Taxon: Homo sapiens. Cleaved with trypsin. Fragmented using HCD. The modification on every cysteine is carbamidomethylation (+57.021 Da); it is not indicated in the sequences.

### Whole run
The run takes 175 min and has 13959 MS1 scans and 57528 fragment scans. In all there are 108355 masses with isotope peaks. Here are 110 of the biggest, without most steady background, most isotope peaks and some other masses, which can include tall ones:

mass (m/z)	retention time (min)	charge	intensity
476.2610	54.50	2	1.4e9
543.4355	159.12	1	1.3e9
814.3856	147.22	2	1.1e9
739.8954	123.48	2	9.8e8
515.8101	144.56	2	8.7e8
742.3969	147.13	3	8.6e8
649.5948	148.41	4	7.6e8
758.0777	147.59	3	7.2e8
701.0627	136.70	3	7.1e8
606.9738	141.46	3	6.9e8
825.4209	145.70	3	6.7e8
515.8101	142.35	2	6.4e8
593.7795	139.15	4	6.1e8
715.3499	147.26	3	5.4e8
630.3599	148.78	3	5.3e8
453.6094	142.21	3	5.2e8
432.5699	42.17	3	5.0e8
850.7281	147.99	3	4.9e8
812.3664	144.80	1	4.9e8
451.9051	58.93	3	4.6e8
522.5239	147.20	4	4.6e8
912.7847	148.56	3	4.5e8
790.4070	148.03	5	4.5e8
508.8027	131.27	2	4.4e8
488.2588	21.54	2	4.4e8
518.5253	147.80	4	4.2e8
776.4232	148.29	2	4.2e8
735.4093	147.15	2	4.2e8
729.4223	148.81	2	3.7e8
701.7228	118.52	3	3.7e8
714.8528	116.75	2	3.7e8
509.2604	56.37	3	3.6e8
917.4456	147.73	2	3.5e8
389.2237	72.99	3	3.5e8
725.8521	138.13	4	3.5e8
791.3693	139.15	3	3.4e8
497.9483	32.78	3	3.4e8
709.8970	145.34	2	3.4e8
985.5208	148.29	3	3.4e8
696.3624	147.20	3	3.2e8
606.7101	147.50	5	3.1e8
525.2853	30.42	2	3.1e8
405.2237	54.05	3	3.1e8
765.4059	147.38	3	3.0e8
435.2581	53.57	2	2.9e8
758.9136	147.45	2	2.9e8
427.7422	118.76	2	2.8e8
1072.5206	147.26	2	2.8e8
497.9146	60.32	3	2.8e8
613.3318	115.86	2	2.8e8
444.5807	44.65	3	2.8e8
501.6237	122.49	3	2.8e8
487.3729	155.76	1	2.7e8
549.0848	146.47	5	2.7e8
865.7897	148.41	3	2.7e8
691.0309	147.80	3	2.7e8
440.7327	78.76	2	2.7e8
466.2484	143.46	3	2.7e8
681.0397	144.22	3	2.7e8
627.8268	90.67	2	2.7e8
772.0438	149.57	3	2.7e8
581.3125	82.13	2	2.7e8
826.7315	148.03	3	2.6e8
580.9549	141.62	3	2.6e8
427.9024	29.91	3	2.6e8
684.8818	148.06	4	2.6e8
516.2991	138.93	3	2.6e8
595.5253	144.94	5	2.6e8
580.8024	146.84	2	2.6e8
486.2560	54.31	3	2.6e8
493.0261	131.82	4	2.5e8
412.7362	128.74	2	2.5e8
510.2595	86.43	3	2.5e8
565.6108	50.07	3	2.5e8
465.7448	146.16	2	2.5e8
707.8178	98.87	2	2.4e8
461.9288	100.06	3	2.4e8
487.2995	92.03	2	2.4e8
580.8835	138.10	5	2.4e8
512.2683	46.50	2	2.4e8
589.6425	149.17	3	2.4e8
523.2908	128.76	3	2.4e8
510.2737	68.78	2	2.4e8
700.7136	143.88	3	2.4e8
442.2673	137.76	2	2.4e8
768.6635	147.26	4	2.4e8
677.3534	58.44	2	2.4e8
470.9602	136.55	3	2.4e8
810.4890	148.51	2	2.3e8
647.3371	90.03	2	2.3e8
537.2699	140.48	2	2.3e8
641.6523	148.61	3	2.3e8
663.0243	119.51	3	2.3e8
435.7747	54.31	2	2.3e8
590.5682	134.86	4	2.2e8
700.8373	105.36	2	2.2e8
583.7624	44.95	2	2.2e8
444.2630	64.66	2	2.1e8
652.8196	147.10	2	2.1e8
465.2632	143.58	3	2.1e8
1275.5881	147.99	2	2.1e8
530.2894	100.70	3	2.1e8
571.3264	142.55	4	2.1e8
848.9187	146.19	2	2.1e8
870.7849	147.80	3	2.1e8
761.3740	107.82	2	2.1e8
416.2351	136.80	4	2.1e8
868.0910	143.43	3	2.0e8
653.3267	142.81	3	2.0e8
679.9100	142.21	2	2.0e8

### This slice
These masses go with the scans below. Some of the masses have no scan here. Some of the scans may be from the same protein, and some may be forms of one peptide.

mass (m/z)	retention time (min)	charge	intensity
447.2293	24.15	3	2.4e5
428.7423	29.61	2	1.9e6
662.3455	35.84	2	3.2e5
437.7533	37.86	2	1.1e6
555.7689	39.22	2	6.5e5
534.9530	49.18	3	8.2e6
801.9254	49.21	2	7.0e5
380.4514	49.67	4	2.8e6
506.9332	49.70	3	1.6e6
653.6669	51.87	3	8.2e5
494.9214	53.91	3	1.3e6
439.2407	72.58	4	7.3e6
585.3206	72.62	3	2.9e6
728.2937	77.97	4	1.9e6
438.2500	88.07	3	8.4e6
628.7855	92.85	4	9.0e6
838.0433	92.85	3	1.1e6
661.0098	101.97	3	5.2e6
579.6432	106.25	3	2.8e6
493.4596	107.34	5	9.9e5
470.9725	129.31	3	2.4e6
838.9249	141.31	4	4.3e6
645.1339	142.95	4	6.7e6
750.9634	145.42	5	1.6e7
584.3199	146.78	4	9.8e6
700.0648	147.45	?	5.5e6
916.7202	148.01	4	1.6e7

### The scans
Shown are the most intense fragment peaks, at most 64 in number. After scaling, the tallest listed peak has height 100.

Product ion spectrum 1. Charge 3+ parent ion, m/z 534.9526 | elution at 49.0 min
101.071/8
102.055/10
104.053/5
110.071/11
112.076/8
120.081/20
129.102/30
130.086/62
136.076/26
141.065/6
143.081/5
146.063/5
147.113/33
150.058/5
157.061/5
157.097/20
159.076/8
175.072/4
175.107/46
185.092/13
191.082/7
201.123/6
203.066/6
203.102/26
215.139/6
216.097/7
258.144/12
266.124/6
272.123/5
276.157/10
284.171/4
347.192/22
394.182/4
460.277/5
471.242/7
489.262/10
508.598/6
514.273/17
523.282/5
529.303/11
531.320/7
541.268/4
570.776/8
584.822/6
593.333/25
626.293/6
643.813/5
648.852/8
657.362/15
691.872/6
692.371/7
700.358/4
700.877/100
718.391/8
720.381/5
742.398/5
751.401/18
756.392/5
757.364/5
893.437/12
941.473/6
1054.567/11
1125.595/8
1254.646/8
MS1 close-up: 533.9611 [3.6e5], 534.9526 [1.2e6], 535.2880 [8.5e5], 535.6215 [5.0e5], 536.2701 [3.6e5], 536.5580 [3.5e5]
Sequences that fit:
- TTSQQERLQAIAEK (0.99)
Matched peaks: 101.071 (imm Q) | 102.055 (imm E) | 129.102 (y1-H2O) | 130.086 (y1-NH3) | 147.113 (y1) | 175.107 (a2) | 185.092 (b2-H2O) | 203.102 (b2) | 216.097 (internal SQ) | 258.144 (y2-H2O) | 272.123 (b3-H2O) | 276.157 (y2) | 347.192 (y3) | 460.277 (y4) | 529.303 (y9^2) | 584.822 (y10-NH3^2) | 593.333 (y10^2) | 648.852 (y11-NH3^2) | 657.362 (y11^2) | 691.872 (y12-H2O^2) | 692.371 (y12-NH3^2) | 700.877 (y12^2) | 742.398 (y13-H2O^2) | 751.401 (y13^2)

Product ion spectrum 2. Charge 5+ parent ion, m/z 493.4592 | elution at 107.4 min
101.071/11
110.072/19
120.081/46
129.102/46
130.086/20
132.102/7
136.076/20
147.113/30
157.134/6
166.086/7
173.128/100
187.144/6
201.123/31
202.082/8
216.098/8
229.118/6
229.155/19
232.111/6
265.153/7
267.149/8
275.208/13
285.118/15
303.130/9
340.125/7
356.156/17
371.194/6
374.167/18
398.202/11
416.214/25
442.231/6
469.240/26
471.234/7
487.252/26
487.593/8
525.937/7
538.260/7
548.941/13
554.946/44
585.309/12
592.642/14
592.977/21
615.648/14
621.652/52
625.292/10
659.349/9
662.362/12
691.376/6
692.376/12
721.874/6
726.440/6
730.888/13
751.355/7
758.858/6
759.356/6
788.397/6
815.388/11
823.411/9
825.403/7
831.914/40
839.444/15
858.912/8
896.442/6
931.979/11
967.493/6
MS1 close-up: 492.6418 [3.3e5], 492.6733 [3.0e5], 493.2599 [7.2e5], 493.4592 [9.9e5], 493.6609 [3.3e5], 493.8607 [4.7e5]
Sequences that fit:
- ISNTAISISDHTALAQFCKEKK at M+1 (0.99)
Matched peaks: 101.071 (imm Q) | 110.072 (imm H) | 120.081 (imm F) | 129.102 (y1-H2O) | 130.086 (y1-NH3) | 147.113 (y1) | 173.128 (a2) | 201.123 (b2) | 202.082 (internal SN) | 216.098 (internal NT) | 275.208 (y2) | 285.118 (internal SNT-H2O) | 303.130 (internal SNT) | 340.125 (internal SDH) | 374.167 (internal SNTA) | 398.202 (b4-H2O) | 416.214 (b4) | 469.240 (b5-H2O) | 487.252 (b5) | 487.593 (y12^3) | 525.937 (y13^3) | 554.946 (y14^3) | 592.642 (y15^3) | 592.977 (y15^3 13C) | 621.652 (y16^3) | 659.349 (y17^3) | 662.362 (y11^2) | 692.376 (y5) | 730.888 (y12^2) | 788.397 (y13^2) | 823.411 (y14-NH3^2) | 831.914 (y14^2) | 839.444 (y6) | 931.979 (y16^2)

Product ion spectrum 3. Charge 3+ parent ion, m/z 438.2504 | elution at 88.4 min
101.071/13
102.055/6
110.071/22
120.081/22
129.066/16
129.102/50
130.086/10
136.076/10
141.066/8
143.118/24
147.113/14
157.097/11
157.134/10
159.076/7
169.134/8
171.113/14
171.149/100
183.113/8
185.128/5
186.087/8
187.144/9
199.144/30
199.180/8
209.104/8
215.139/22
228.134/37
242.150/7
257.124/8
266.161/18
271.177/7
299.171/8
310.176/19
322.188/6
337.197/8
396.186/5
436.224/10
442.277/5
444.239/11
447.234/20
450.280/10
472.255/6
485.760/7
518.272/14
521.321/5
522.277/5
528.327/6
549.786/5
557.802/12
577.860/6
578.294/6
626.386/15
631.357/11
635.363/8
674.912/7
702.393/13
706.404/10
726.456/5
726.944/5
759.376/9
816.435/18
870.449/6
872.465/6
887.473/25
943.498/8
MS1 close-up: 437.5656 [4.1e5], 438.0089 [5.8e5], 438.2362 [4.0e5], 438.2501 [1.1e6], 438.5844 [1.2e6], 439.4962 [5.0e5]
Sequences that fit: no reliable match

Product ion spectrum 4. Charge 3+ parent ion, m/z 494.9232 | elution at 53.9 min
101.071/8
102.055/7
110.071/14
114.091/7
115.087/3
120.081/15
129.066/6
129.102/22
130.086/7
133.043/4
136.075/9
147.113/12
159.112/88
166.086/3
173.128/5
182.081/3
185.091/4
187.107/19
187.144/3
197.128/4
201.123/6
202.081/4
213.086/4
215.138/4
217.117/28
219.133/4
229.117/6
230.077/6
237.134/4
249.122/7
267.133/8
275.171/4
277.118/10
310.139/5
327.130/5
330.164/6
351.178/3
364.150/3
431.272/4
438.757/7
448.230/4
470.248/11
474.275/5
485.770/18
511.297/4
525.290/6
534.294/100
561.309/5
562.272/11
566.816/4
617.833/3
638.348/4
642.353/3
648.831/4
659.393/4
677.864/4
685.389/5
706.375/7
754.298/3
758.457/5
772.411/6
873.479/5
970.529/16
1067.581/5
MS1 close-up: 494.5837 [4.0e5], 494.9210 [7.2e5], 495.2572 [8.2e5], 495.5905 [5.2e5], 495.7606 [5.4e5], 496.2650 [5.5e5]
Sequences that fit:
- SVNDPPDVLDRQK (0.99)
Matched peaks: 101.071 (imm Q) | 129.102 (y1-H2O) | 130.086 (y1-NH3) | 147.113 (y1) | 159.112 (a2) | 185.091 (internal DP-CO) | 187.107 (b2) | 201.123 (internal LD-CO) | 202.081 (internal ND-CO) | 213.086 (internal DP) | 229.117 (internal LD) | 230.077 (internal ND) | 275.171 (y2) | 310.139 (internal DPP) | 327.130 (internal NDP) | 431.272 (y3) | 485.770 (y8^2) | 525.290 (y9-H2O^2) | 534.294 (y9^2) | 642.353 (y5-NH3) | 648.831 (y11^2) | 758.457 (y6) | 873.479 (y7) | 970.529 (y8) | 1067.581 (y9)

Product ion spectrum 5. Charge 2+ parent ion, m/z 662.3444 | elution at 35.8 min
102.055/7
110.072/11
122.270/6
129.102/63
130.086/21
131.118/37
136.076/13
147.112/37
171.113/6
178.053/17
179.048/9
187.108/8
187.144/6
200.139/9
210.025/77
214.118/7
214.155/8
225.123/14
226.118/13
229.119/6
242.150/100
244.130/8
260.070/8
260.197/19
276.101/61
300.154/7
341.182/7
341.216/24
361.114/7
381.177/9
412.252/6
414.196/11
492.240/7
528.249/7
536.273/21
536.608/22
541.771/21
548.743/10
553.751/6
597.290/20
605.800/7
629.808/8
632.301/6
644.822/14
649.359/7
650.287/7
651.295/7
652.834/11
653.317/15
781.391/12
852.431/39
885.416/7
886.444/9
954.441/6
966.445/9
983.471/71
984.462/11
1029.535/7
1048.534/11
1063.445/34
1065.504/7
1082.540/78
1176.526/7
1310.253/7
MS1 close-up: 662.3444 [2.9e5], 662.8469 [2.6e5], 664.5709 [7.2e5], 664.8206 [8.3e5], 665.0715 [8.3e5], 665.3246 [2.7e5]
Sequences that fit:
- LQVMANSRNYK (0.99)
Matched peaks: 129.102 (y1-H2O) | 130.086 (y1-NH3) | 136.076 (imm Y) | 147.112 (y1) | 214.155 (a2) | 225.123 (b2-NH3) | 242.150 (b2) | 341.216 (b3) | 492.240 (y8^2) | 541.771 (y9^2) | 597.290 (y10-NH3^2) | 605.800 (y10^2) | 781.391 (y6) | 852.431 (y7) | 966.445 (y8-NH3) | 983.471 (y8) | 1065.504 (y9-NH3) | 1082.540 (y9)

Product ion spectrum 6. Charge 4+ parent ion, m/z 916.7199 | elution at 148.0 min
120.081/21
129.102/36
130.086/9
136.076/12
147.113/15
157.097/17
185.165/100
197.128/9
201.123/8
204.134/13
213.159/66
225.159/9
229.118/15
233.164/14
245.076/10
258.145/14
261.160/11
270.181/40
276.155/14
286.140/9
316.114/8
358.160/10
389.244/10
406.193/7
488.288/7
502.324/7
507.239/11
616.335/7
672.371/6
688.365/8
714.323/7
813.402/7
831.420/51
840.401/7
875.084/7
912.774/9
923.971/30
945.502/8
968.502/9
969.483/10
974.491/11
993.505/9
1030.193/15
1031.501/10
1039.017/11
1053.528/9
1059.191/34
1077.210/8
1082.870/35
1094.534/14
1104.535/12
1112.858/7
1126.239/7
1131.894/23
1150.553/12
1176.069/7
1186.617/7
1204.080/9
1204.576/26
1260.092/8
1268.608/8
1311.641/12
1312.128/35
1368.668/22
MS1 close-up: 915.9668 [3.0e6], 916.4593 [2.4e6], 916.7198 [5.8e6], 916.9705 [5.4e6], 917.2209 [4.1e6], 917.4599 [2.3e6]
Sequences that fit:
- GVLFASGQNLARQLMETPANEMTPTRFAEIIEK at M+1 (0.55)
- GVLFASGQN[Deamidated]LARQLMETPANEMTPTRFAEIIEK (0.25)
- GVLFASGQ[Deamidated]NLARQLMETPANEMTPTRFAEIIEK (0.05)
- GVLFASGQNLARQ[Deamidated]LMETPANEMTPTRFAEIIEK (0.05)
Matched peaks for the first candidate: 120.081 (imm F) | 129.102 (a2) | 130.086 (y1-NH3) | 147.113 (y1) | 157.097 (b2) | 185.165 (internal VL-CO) | 213.159 (internal VL) | 233.164 (internal LF-CO) | 258.145 (y2-H2O) | 261.160 (internal LF) | 270.181 (b3) | 276.155 (y2) | 389.244 (y3) | 488.288 (b5) | 502.324 (y4) | 831.420 (y14-NH3^2) | 923.971 (y16^2) | 968.502 (y25^3) | 974.491 (y17^2) | 1030.193 (y27^3) | 1039.017 (y18^2) | 1059.191 (y28^3) | 1082.870 (y29^3) | 1104.535 (y19^2) | 1131.894 (y30^3)

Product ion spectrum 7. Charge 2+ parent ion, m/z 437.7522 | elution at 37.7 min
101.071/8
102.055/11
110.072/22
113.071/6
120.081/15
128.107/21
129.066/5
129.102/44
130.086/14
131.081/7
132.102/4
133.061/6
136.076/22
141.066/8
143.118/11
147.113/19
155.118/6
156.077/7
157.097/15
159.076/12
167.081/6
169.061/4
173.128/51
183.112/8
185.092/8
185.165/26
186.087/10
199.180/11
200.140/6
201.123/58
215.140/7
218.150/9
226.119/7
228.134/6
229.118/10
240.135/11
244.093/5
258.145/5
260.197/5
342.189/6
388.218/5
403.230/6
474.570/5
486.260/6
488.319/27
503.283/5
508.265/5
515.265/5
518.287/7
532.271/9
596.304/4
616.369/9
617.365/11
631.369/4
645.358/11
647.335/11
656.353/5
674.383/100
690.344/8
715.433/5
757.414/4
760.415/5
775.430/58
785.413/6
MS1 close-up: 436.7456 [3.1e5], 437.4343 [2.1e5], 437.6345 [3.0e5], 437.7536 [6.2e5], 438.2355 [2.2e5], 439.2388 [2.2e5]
Sequences that fit:
- VTGETRVL (0.90)
Matched peaks: 102.055 (imm E) | 131.081 (internal TG-CO) | 132.102 (y1) | 141.066 (internal TG-H2O) | 159.076 (internal TG) | 173.128 (a2) | 183.112 (b2-H2O) | 201.123 (b2) | 240.135 (b3-H2O) | 258.145 (b3) | 388.218 (y7^2) | 488.319 (y4) | 617.365 (y5) | 674.383 (y6) | 757.414 (y7-H2O) | 775.430 (y7)

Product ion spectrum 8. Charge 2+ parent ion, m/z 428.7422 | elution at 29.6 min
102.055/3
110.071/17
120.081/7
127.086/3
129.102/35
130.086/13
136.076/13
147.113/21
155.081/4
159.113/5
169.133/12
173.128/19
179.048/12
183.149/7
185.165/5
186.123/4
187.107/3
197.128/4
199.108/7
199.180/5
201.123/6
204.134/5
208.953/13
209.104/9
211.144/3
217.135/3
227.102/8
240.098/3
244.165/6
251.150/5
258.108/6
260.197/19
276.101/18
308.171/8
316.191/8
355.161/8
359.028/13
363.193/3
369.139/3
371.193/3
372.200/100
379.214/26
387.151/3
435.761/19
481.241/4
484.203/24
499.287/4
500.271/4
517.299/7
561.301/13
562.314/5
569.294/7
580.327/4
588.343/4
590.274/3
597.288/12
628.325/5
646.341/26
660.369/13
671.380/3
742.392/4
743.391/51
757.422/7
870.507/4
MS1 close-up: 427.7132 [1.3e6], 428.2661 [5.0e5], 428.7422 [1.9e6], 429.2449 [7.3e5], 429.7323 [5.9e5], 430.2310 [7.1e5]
Sequences that fit:
- LPEQEIK (0.98)
Matched peaks: 102.055 (imm E) | 129.102 (y1-H2O) | 130.086 (y1-NH3) | 147.113 (y1) | 183.149 (a2) | 211.144 (b2) | 260.197 (y2) | 355.161 (internal PEQ) | 363.193 (y6-H2O^2) | 369.139 (internal EQE-H2O) | 371.193 (internal QEI) | 372.200 (y6^2) | 387.151 (internal EQE) | 484.203 (internal PEQE) | 499.287 (y4-H2O) | 500.271 (y4-NH3) | 517.299 (y4) | 569.294 (a5) | 597.288 (b5) | 628.325 (y5-H2O) | 646.341 (y5) | 743.391 (y6)

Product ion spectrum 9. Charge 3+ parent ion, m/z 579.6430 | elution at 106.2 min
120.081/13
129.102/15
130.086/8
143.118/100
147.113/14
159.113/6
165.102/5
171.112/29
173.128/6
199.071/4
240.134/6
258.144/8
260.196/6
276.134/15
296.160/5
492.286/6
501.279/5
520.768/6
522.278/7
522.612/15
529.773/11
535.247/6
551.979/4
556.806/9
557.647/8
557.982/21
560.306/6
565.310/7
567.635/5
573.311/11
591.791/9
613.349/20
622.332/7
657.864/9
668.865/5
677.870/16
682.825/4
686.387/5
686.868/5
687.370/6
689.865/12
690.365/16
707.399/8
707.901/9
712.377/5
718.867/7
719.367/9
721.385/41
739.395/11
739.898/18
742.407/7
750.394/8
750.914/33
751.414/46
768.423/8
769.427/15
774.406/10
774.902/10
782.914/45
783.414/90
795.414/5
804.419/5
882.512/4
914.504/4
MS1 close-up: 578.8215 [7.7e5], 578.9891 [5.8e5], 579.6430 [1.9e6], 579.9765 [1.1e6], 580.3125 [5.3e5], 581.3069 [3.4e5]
Sequences that fit:
- [Gln->pyro-Glu]-QALSEIETRHSEIIK (0.99)
Matched peaks: 129.102 (y1-H2O) | 130.086 (y1-NH3) | 147.113 (y1) | 260.196 (y2) | 296.160 (b3) | 492.286 (y8^2) | 556.806 (y9^2) | 613.349 (y10^2) | 668.865 (y11-H2O^2) | 677.870 (y11^2) | 682.825 (b12^2) | 712.377 (y12-H2O^2) | 721.385 (y12^2) | 882.512 (y7)

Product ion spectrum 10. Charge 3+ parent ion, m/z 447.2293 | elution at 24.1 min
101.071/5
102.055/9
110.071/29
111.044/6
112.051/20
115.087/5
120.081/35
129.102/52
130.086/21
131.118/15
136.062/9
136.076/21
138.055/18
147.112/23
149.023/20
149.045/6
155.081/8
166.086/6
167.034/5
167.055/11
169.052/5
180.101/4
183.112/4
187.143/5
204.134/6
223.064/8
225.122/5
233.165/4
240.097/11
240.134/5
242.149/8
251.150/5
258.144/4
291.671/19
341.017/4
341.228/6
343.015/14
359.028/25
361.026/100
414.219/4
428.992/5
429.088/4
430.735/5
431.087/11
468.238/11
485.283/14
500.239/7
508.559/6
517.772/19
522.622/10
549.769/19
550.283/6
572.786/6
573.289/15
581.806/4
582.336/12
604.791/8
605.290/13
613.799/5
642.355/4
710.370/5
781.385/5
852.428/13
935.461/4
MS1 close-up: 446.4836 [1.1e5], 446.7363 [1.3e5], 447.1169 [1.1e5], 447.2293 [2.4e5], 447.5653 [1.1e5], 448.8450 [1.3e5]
Against scan 5, the neutral mass is about 15.99 Da heavier. The peaks in common include that scan's b2, y1, y6 and y7. Moved by the same mass, divided by the ion's charge: that scan's y8^2 to 500.239, y9^2 to 549.769, y10^2 to 613.799.
Sequences that fit:
- LQVM[Oxidation]ANSRNYK (0.99)
Matched peaks: 101.071 (imm Q) | 129.102 (y1-H2O) | 130.086 (y1-NH3) | 136.076 (imm Y) | 147.112 (y1) | 225.122 (b2-NH3) | 242.149 (b2) | 468.238 (y8-CH4SO^2) | 500.239 (y8^2) | 517.772 (y9-CH4SO^2) | 549.769 (y9^2) | 604.791 (y10-H2O^2) | 605.290 (y10-NH3^2) | 613.799 (y10^2) | 781.385 (y6) | 852.428 (y7) | 935.461 (y8-CH4SO)

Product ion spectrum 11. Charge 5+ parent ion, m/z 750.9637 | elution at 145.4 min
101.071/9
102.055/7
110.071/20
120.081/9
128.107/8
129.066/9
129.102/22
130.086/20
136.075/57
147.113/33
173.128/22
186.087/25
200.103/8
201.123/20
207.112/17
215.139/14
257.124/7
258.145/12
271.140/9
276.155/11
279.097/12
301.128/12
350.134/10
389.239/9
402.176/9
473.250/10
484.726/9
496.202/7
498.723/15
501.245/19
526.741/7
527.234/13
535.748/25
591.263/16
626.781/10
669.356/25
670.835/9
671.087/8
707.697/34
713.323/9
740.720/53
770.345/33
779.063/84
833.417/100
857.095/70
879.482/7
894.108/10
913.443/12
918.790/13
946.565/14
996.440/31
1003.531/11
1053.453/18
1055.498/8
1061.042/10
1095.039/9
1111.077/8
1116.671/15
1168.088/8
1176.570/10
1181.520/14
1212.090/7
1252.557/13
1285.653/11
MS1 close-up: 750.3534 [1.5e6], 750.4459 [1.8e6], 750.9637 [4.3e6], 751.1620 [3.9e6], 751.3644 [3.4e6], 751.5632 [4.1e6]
Sequences that fit:
- VTYHPDGPEGQAYDVDFTPPFRRINMVEELEK at M+1 (0.99)
Matched peaks: 101.071 (imm Q) | 102.055 (imm E) | 110.071 (imm H) | 120.081 (imm F) | 129.102 (y1-H2O) | 130.086 (y1-NH3) | 136.075 (imm Y) | 147.113 (y1) | 173.128 (a2) | 186.087 (internal GQ) | 200.103 (internal QA) | 201.123 (b2) | 257.124 (internal GQA) | 258.145 (y2-H2O) | 276.155 (y2) | 279.097 (internal YD) | 301.128 (internal YH) | 350.134 (internal AYD) | 389.239 (y3) | 402.176 (internal TYH) | 473.250 (a4) | 496.202 (internal PDGPE) | 498.723 (b9^2) | 501.245 (b4) | 527.234 (b10^2) | 591.263 (b11^2) | 626.781 (b12^2) | 669.356 (y16^3) | 707.697 (y17^3) | 713.323 (b6) | 740.720 (y18^3) | 770.345 (b7) | 779.063 (y19^3) | 833.417 (y20^3) | 857.095 (y21^3) | 918.790 (y23^3) | 996.440 (b9) | 1003.531 (y16^2) | 1053.453 (b10) | 1061.042 (y17^2) | 1168.088 (y19^2) | 1181.520 (b11) | 1252.557 (b12)

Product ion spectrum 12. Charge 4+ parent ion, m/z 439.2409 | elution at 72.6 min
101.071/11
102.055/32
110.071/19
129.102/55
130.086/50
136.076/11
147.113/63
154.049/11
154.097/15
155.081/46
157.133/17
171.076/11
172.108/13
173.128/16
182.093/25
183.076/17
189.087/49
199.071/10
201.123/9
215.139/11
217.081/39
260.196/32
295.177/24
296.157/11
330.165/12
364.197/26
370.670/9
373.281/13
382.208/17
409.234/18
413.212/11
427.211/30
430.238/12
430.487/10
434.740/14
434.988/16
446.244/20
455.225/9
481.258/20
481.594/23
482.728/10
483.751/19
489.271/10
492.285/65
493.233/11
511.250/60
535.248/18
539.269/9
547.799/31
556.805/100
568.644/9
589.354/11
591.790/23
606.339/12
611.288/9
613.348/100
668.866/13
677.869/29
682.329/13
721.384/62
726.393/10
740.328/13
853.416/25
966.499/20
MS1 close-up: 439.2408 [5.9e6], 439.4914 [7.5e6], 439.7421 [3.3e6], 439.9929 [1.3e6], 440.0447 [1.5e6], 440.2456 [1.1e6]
Against scan 9, the neutral mass is about 17.03 Da heavier. Shared peaks include that scan's y1, y2, y8^2, y9^2, y10^2, y11^2 and y12^2.
Sequences that fit:
- QALSEIETRHSEIIK (0.99)
Matched peaks: 101.071 (a1) | 102.055 (imm E) | 110.071 (imm H) | 129.102 (y1-H2O) | 130.086 (y1-NH3) | 147.113 (y1) | 172.108 (a2) | 173.128 (internal LS-CO) | 182.093 (b2-H2O) | 183.076 (b2-NH3) | 189.087 (internal SE-CO) | 199.071 (internal SE-H2O) | 201.123 (internal LS) | 217.081 (internal SE) | 260.196 (y2) | 296.157 (b3-NH3) | 330.165 (internal LSE) | 373.281 (y3) | 382.208 (b4-H2O) | 409.234 (y10^3) | 434.740 (parent-H2O^4) | 434.988 (parent-NH3^4) | 481.258 (y12^3) | 481.594 (y12^3 13C) | 492.285 (y8^2) | 511.250 (b5-H2O) | 547.799 (y9-H2O^2) | 556.805 (y9^2) | 589.354 (y5) | 613.348 (y10^2) | 668.866 (y11-H2O^2) | 677.869 (y11^2) | 682.329 (b12-H2O^2) | 721.384 (y12^2)

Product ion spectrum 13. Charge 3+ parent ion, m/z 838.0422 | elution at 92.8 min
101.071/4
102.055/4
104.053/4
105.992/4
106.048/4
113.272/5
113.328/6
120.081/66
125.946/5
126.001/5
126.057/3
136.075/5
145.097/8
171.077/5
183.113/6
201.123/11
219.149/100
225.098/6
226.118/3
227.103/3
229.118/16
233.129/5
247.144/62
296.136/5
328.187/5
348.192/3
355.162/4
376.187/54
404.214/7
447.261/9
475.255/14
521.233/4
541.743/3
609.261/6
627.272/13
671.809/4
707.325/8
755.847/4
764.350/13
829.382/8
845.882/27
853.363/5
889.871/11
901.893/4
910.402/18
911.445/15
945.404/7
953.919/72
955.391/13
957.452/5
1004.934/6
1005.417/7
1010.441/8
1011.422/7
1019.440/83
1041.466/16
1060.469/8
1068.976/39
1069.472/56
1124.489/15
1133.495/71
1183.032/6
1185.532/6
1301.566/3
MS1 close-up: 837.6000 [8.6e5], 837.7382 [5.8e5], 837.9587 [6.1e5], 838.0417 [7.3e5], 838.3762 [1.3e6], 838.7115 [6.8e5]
Sequences that fit:
- FVEVMSEYNATQSDYRERCK (0.99)
Matched peaks: 101.071 (imm Q) | 102.055 (imm E) | 104.053 (imm M) | 120.081 (imm F) | 136.075 (imm Y) | 201.123 (internal VE-CO) | 219.149 (a2) | 229.118 (internal VE) | 247.144 (b2) | 328.187 (internal VEV) | 348.192 (a3) | 376.187 (b3) | 447.261 (a4) | 475.255 (b4) | 671.809 (y10^2) | 707.325 (y11^2) | 764.350 (y12^2) | 845.882 (y13^2) | 901.893 (y14-NH3^2) | 910.402 (y14^2) | 911.445 (y6) | 945.404 (y15-NH3^2) | 953.919 (y15^2) | 1010.441 (y16-H2O^2) | 1019.440 (y16^2) | 1060.469 (y17-NH3^2) | 1068.976 (y17^2) | 1069.472 (y17^2 13C) | 1124.489 (y18-H2O^2) | 1133.495 (y18^2) | 1183.032 (y19^2)

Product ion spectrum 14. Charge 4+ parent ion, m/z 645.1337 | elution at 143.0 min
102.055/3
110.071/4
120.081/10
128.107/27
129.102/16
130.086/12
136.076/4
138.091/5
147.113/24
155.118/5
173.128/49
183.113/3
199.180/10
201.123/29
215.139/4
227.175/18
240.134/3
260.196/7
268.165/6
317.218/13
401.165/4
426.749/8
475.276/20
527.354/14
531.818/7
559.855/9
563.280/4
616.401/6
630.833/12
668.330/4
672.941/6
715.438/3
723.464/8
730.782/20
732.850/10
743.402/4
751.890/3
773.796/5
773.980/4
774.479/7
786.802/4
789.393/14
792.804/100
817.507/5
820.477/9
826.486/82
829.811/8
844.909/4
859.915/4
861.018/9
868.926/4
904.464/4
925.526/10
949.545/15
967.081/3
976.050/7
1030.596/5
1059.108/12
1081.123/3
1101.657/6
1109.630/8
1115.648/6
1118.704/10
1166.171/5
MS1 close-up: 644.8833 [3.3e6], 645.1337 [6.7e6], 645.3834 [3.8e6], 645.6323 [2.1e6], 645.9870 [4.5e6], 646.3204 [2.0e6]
Sequences that fit:
- VTGETRVLSSTTLLPRQPLPLGIK at M+1 (0.99)
Matched peaks: 102.055 (imm E) | 129.102 (y1-H2O) | 130.086 (y1-NH3) | 147.113 (y1) | 173.128 (a2) | 183.113 (b2-H2O) | 199.180 (internal LL-CO) | 201.123 (b2) | 215.139 (internal TL) | 227.175 (internal LL) | 240.134 (b3-H2O) | 260.196 (y2) | 268.165 (internal PLG) | 317.218 (y3) | 527.354 (y5) | 559.855 (y10^2) | 616.401 (y11^2) | 672.941 (y12^2) | 723.464 (y13^2) | 730.782 (y20^3) | 743.402 (b7) | 773.796 (y21^3) | 773.980 (y14^2) | 774.479 (y14^2 13C) | 792.804 (y22^3) | 817.507 (y15^2) | 826.486 (y23^3) | 861.018 (y16^2) | 1118.704 (y10)

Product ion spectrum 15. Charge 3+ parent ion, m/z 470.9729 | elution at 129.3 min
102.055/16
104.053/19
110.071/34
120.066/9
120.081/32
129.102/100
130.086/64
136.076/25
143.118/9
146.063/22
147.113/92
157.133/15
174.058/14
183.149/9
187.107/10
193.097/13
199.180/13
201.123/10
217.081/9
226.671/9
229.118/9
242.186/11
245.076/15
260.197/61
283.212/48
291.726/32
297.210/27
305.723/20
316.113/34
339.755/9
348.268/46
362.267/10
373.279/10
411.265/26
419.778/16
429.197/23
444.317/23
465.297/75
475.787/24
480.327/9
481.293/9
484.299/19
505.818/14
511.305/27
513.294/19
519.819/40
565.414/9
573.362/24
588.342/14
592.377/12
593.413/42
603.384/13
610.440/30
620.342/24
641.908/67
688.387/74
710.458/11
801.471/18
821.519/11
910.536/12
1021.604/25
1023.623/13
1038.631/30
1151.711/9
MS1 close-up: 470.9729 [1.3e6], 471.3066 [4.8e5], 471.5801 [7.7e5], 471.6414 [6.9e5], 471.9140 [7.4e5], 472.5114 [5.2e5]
Sequences that fit:
- KVRLLIDEAILK (0.99)
Matched peaks: 102.055 (imm E) | 129.102 (y1-H2O) | 130.086 (y1-NH3) | 147.113 (y1) | 201.123 (internal ID-CO) | 217.081 (internal DE-CO) | 229.118 (internal ID) | 242.186 (y2-H2O) | 245.076 (internal DE) | 260.197 (y2) | 297.210 (b5-NH3^2) | 305.723 (b5^2) | 316.113 (internal DEA) | 362.267 (b6^2) | 373.279 (y3) | 411.265 (b7-NH3^2) | 419.778 (b7^2) | 429.197 (internal IDEA) | 444.317 (y4) | 465.297 (parent-NH3^3) | 475.787 (b8-NH3^2) | 480.327 (b4-NH3) | 484.299 (b8^2) | 511.305 (b9-NH3^2) | 519.819 (b9^2) | 573.362 (y5) | 592.377 (y10^2) | 593.413 (b5-NH3) | 610.440 (b5) | 641.908 (y11^2) | 688.387 (y6) | 801.471 (y7) | 821.519 (b7-NH3) | 1021.604 (b9-NH3) | 1038.631 (b9) | 1151.711 (b10)

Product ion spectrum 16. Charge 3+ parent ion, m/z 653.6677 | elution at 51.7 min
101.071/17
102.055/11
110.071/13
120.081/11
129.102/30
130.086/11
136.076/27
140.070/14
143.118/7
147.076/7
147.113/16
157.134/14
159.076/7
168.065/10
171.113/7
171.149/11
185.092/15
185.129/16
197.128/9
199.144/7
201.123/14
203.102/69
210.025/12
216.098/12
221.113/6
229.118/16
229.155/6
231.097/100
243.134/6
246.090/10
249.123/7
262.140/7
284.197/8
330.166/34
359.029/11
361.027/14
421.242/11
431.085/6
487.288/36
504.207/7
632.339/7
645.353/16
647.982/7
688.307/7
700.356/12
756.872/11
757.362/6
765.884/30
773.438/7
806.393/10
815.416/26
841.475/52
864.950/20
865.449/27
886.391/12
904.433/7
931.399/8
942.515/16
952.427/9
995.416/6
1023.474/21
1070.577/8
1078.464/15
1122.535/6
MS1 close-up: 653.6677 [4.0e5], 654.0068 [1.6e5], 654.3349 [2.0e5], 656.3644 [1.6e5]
Sequences that fit:
- TEVVMNSQQTPVGTPKDK (0.99)
Matched peaks: 101.071 (imm Q) | 102.055 (imm E) | 129.102 (y1-H2O) | 130.086 (y1-NH3) | 147.113 (y1) | 159.076 (internal GT) | 171.149 (internal VV-CO) | 197.128 (internal PV) | 199.144 (internal VV) | 201.123 (internal EV-CO) | 203.102 (a2) | 216.098 (internal SQ) | 229.118 (internal EV) | 231.097 (b2) | 246.090 (internal MN) | 262.140 (y2) | 330.166 (b3) | 421.242 (y8^2) | 487.288 (y4) | 645.353 (y6) | 647.982 (parent-NH3^3) | 700.356 (y13^2) | 756.872 (y14-H2O^2) | 757.362 (y14-NH3^2) | 765.884 (y14^2) | 815.416 (y15^2) | 841.475 (y8) | 864.950 (y16^2) | 865.449 (y16^2 13C) | 942.515 (y9) | 1070.577 (y10)

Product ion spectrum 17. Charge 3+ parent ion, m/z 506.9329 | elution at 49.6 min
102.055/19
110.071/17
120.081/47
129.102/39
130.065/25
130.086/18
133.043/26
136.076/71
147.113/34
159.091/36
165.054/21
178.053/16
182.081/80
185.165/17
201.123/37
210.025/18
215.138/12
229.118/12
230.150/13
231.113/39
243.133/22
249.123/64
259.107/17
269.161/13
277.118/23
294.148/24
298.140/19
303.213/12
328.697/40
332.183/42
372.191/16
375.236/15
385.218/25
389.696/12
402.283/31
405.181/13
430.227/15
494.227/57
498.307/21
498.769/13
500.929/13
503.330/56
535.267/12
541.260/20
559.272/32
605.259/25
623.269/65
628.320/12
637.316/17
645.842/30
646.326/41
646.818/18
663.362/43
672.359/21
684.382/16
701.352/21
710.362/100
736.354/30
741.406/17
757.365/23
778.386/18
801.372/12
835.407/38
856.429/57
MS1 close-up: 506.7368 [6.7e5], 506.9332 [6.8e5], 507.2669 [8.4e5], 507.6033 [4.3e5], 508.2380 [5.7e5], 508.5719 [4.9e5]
Sequences that fit:
- VERIWGDCTVRK (0.99)
Matched peaks: 102.055 (imm E) | 129.102 (y1-H2O) | 130.086 (y1-NH3) | 133.043 (imm C(cam)) | 147.113 (y1) | 159.091 (imm W) | 201.123 (a2) | 229.118 (b2) | 303.213 (y2) | 332.183 (y5^2) | 385.218 (b3) | 389.696 (y6^2) | 402.283 (y3) | 498.307 (b4) | 500.929 (parent-H2O^3) | 503.330 (y4) | 559.272 (y9-NH3^2) | 645.842 (y10^2) | 646.326 (y5-NH3) | 663.362 (y5) | 684.382 (b5) | 701.352 (y11-H2O^2) | 710.362 (y11^2) | 741.406 (b6) | 778.386 (y6) | 835.407 (y7) | 856.429 (b7)

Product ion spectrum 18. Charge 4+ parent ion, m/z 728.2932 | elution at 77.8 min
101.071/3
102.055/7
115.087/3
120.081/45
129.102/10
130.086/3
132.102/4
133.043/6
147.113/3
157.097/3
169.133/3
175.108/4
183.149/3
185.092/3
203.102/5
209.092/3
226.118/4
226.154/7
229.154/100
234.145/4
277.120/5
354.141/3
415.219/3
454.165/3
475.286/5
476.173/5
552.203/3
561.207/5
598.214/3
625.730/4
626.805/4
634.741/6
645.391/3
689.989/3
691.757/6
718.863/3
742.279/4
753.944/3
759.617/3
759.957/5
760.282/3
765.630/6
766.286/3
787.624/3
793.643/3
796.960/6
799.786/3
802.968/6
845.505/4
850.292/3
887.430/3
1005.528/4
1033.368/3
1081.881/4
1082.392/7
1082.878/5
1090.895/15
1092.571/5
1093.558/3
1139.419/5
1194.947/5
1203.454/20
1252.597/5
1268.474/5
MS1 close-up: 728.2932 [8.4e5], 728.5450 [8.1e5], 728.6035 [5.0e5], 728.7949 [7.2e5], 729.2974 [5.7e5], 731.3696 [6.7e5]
Sequences that fit:
- DTHEDHDTSTENTDESNHDPQFEPI (0.99)
Matched peaks: 101.071 (imm Q) | 102.055 (imm E) | 120.081 (imm F) | 132.102 (y1) | 226.118 (internal PQ) | 229.154 (y2) | 277.120 (internal FE) | 354.141 (b3) | 454.165 (internal SNHD) | 476.173 (b8^2) | 561.207 (b10-H2O^2) | 598.214 (b5) | 625.730 (b11-H2O^2) | 634.741 (b11^2) | 691.757 (b12^2) | 742.279 (b13^2) | 759.957 (b20^3) | 799.786 (b14^2) | 850.292 (b7) | 1033.368 (b18^2) | 1081.881 (b19-H2O^2) | 1082.392 (b19-NH3^2) | 1090.895 (b19^2) | 1139.419 (b10) | 1194.947 (b21-NH3^2) | 1203.454 (b21^2) | 1268.474 (b11)

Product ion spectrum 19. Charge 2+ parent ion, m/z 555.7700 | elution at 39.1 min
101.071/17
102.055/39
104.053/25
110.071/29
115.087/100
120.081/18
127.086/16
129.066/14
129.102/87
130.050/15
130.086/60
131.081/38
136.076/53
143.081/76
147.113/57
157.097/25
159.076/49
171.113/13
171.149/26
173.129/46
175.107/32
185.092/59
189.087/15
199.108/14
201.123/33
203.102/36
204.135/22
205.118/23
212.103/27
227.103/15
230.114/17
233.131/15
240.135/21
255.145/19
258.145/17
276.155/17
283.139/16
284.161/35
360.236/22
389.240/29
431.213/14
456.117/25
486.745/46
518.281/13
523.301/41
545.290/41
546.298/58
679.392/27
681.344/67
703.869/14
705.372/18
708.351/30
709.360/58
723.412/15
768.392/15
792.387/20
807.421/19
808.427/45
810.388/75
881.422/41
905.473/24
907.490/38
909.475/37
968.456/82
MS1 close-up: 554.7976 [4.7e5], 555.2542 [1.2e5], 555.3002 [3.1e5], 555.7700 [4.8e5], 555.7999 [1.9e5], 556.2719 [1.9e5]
Sequences that fit:
- AASAEYELEK (0.99)
Matched peaks: 102.055 (imm E) | 115.087 (a2) | 129.102 (y1-H2O) | 130.086 (y1-NH3) | 136.076 (imm Y) | 143.081 (b2) | 147.113 (y1) | 212.103 (b3-H2O) | 230.114 (b3) | 258.145 (y2-H2O) | 276.155 (y2) | 283.139 (b4-H2O) | 389.240 (y3) | 518.281 (y4) | 681.344 (y5) | 810.388 (y6) | 881.422 (y7) | 968.456 (y8)

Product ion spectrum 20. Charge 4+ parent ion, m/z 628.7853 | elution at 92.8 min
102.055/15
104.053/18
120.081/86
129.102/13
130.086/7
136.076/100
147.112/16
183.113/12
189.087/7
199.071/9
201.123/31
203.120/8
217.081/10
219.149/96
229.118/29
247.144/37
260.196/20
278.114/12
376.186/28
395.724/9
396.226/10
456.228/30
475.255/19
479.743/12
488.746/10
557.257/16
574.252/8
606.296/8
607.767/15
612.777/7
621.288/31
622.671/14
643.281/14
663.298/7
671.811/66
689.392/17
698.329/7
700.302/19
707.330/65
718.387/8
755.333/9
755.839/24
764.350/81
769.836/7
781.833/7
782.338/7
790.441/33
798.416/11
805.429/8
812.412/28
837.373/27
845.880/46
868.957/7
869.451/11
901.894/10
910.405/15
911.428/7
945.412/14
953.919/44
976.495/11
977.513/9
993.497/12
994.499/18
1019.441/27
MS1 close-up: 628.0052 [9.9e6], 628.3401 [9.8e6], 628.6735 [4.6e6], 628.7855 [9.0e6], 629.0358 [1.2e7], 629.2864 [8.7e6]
Same neutral mass as scan 13, at another charge and at about the same time. Shared peaks include that scan's b4, y10^2, y11^2, y12^2, y13^2, y14^2, y15^2 and y16^2.
Sequences that fit:
- FVEVMSEYNATQSDYRERCK (0.99)
Matched peaks: 102.055 (imm E) | 104.053 (imm M) | 120.081 (imm F) | 129.102 (y1-H2O) | 130.086 (y1-NH3) | 136.076 (imm Y) | 147.112 (y1) | 189.087 (internal SE-CO) | 199.071 (internal SE-H2O) | 201.123 (internal VE-CO) | 217.081 (internal SE) | 219.149 (a2) | 229.118 (internal VE) | 247.144 (b2) | 278.114 (internal YN) | 376.186 (b3) | 456.228 (y6^2) | 475.255 (b4) | 557.257 (y8^2) | 606.296 (b5) | 612.777 (y9-NH3^2) | 621.288 (y9^2) | 663.298 (y10-NH3^2) | 671.811 (y10^2) | 698.329 (y11-H2O^2) | 707.330 (y11^2) | 755.839 (y12-NH3^2) | 764.350 (y12^2) | 837.373 (y13-NH3^2) | 845.880 (y13^2) | 901.894 (y14-NH3^2) | 910.405 (y14^2) | 945.412 (y15-NH3^2) | 953.919 (y15^2) | 1019.441 (y16^2)

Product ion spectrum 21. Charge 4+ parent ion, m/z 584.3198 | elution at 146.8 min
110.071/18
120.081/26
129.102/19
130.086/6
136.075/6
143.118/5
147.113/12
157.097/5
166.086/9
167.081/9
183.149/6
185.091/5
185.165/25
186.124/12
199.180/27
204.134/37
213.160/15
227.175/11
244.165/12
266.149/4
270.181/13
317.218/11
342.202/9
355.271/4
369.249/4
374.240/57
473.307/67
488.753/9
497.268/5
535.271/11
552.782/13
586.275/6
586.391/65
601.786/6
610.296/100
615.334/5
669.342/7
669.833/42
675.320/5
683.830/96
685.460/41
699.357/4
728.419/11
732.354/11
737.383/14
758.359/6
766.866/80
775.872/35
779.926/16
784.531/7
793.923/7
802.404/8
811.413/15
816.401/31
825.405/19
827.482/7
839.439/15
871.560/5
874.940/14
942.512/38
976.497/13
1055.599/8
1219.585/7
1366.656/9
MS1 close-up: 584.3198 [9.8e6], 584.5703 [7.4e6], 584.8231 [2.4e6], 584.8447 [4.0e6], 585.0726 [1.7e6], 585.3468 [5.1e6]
Sequences that fit:
- TRTFYGLHQDFPSVVLVGLGK (0.99)
Matched peaks: 110.071 (imm H) | 120.081 (imm F) | 129.102 (y1-H2O) | 130.086 (y1-NH3) | 136.075 (imm Y) | 147.113 (y1) | 157.097 (internal VG) | 167.081 (internal PS-H2O) | 185.091 (internal PS) | 185.165 (internal VL-CO) | 186.124 (y2-H2O) | 204.134 (y2) | 213.160 (internal VL) | 270.181 (internal LVG) | 317.218 (y3) | 369.249 (internal VLVG) | 374.240 (y4) | 473.307 (y5) | 488.753 (b8^2) | 552.782 (b9^2) | 586.391 (y6) | 601.786 (b10-NH3^2) | 610.296 (b10^2) | 675.320 (b11-NH3^2) | 683.830 (b11^2) | 685.460 (y7) | 732.354 (b12^2) | 766.866 (b13-H2O^2) | 775.872 (b13^2) | 784.531 (y8) | 816.401 (b14-H2O^2) | 825.405 (b14^2) | 839.439 (b7) | 871.560 (y9) | 874.940 (b15^2) | 976.497 (b8) | 1219.585 (b10) | 1366.656 (b11)
Probable second peptide in the scan: ILDVLEEIPK, 2+, precursor 584.84. Ions: 227.175 (b2) | 244.165 (y2) | 342.202 (b3) | 615.334 (y5) | 728.419 (y6) | 827.482 (y7) | 942.512 (y8) | 1055.599 (y9)

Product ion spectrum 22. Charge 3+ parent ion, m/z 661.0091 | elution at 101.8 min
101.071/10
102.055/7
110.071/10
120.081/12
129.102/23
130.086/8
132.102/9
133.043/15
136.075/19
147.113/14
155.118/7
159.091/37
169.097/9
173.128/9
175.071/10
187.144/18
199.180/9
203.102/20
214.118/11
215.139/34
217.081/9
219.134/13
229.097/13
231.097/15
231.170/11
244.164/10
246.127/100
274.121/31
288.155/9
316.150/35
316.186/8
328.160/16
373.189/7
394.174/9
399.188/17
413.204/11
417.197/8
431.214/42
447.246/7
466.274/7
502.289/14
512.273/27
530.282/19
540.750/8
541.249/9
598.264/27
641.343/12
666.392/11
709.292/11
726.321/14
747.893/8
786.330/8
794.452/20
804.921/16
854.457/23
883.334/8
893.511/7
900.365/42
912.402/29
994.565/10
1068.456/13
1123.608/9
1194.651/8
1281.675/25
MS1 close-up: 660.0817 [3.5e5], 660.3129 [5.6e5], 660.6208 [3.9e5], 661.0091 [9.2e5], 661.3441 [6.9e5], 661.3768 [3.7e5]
Sequences that fit:
- CIVNNVSAETVQTVRYK (0.99)
Matched peaks: 101.071 (imm Q) | 102.055 (imm E) | 129.102 (y1-H2O) | 130.086 (y1-NH3) | 133.043 (a1) | 136.075 (imm Y) | 147.113 (y1) | 246.127 (a2) | 274.121 (b2) | 328.160 (internal VNN) | 373.189 (b3) | 466.274 (y3) | 641.343 (y11^2) | 666.392 (y5) | 747.893 (y13^2) | 794.452 (y6) | 804.921 (y14^2) | 854.457 (y15^2) | 893.511 (y7) | 994.565 (y8) | 1123.608 (y9) | 1194.651 (y10) | 1281.675 (y11)
Probable second peptide in the scan: KGCGYYGNPAWQGFCSK, 3+, precursor 660.62. Ions: 394.174 (y3) | 598.264 (y5) | 726.321 (y6) | 900.365 (b8) | 912.402 (y7) | 1068.456 (b10)

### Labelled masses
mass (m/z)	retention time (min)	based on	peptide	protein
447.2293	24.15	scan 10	LQVM[Oxidation]ANSRNYK	KARS1
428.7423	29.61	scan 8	LPEQEIK	RANBP1
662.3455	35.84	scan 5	LQVMANSRNYK	KARS1
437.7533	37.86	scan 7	VTGETRVL	PALM
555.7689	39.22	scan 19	AASAEYELEK	PPP1R9A (or a close relative)
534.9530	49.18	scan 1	TTSQQERLQAIAEK	PALM
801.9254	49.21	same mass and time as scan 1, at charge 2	TTSQQERLQAIAEK	PALM
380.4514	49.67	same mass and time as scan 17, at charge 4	VERIWGDCTVRK	SARS1
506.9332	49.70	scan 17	VERIWGDCTVRK	SARS1
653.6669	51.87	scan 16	TEVVMNSQQTPVGTPKDK	PALM
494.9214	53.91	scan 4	SVNDPPDVLDRQK	ILF3
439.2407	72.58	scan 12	QALSEIETRHSEIIK	STX1A
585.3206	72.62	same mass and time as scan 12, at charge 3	QALSEIETRHSEIIK	STX1A
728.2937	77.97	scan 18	DTHEDHDTSTENTDESNHDPQFEPI	RANBP1
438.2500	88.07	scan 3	no label	-
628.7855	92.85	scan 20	FVEVMSEYNATQSDYRERCK	STX1A
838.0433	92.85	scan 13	FVEVMSEYNATQSDYRERCK	STX1A
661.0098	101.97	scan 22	CIVNNVSAETVQTVRYK	SPART
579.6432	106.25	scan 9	[Gln->pyro-Glu]-QALSEIETRHSEIIK	STX1A
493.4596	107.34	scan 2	ISNTAISISDHTALAQFCKEKK at M+1	GART
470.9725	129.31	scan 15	KVRLLIDEAILK	SARS1
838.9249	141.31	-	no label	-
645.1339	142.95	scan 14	VTGETRVLSSTTLLPRQPLPLGIK at M+1	PALM
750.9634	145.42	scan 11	VTYHPDGPEGQAYDVDFTPPFRRINMVEELEK at M+1	KARS1
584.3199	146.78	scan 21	TRTFYGLHQDFPSVVLVGLGK	LAP3
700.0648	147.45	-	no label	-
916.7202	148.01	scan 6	GVLFASGQNLARQLMETPANEMTPTRFAEIIEK at M+1 (uncertain)	LAP3

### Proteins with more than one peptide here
- Scans 1, 7, 14 and 16: 4 peptides of Paralemmin-1 (PALM, O75781). These scans cover residues 8-21, 132-149 and 181-204 of its 387 residues.
- Scans 5, 10 and 11: 2 peptides of Lysine--tRNA ligase (KARS1, Q15046). These scans cover residues 154-164 and 371-402 of its 597 residues.
- Scans 6 and 21: 2 peptides of Cytosol aminopeptidase (LAP3, P28838). These scans cover residues 83-103 and 189-221 of its 519 residues.
- Scans 8 and 18: 2 peptides of Ran-specific GTPase-activating protein (RANBP1, P43487). These scans cover residues 6-30 and 33-39 of its 201 residues.
- Scans 9, 12, 13 and 20: 2 peptides of Syntaxin-1A (STX1A, Q16623). These scans cover residues 127-146 and 190-204 of its 288 residues.
- Scans 15 and 17: 2 peptides of Serine--tRNA ligase, cytoplasmic (SARS1, P49591). These scans cover residues 105-116 and 155-166 of its 514 residues.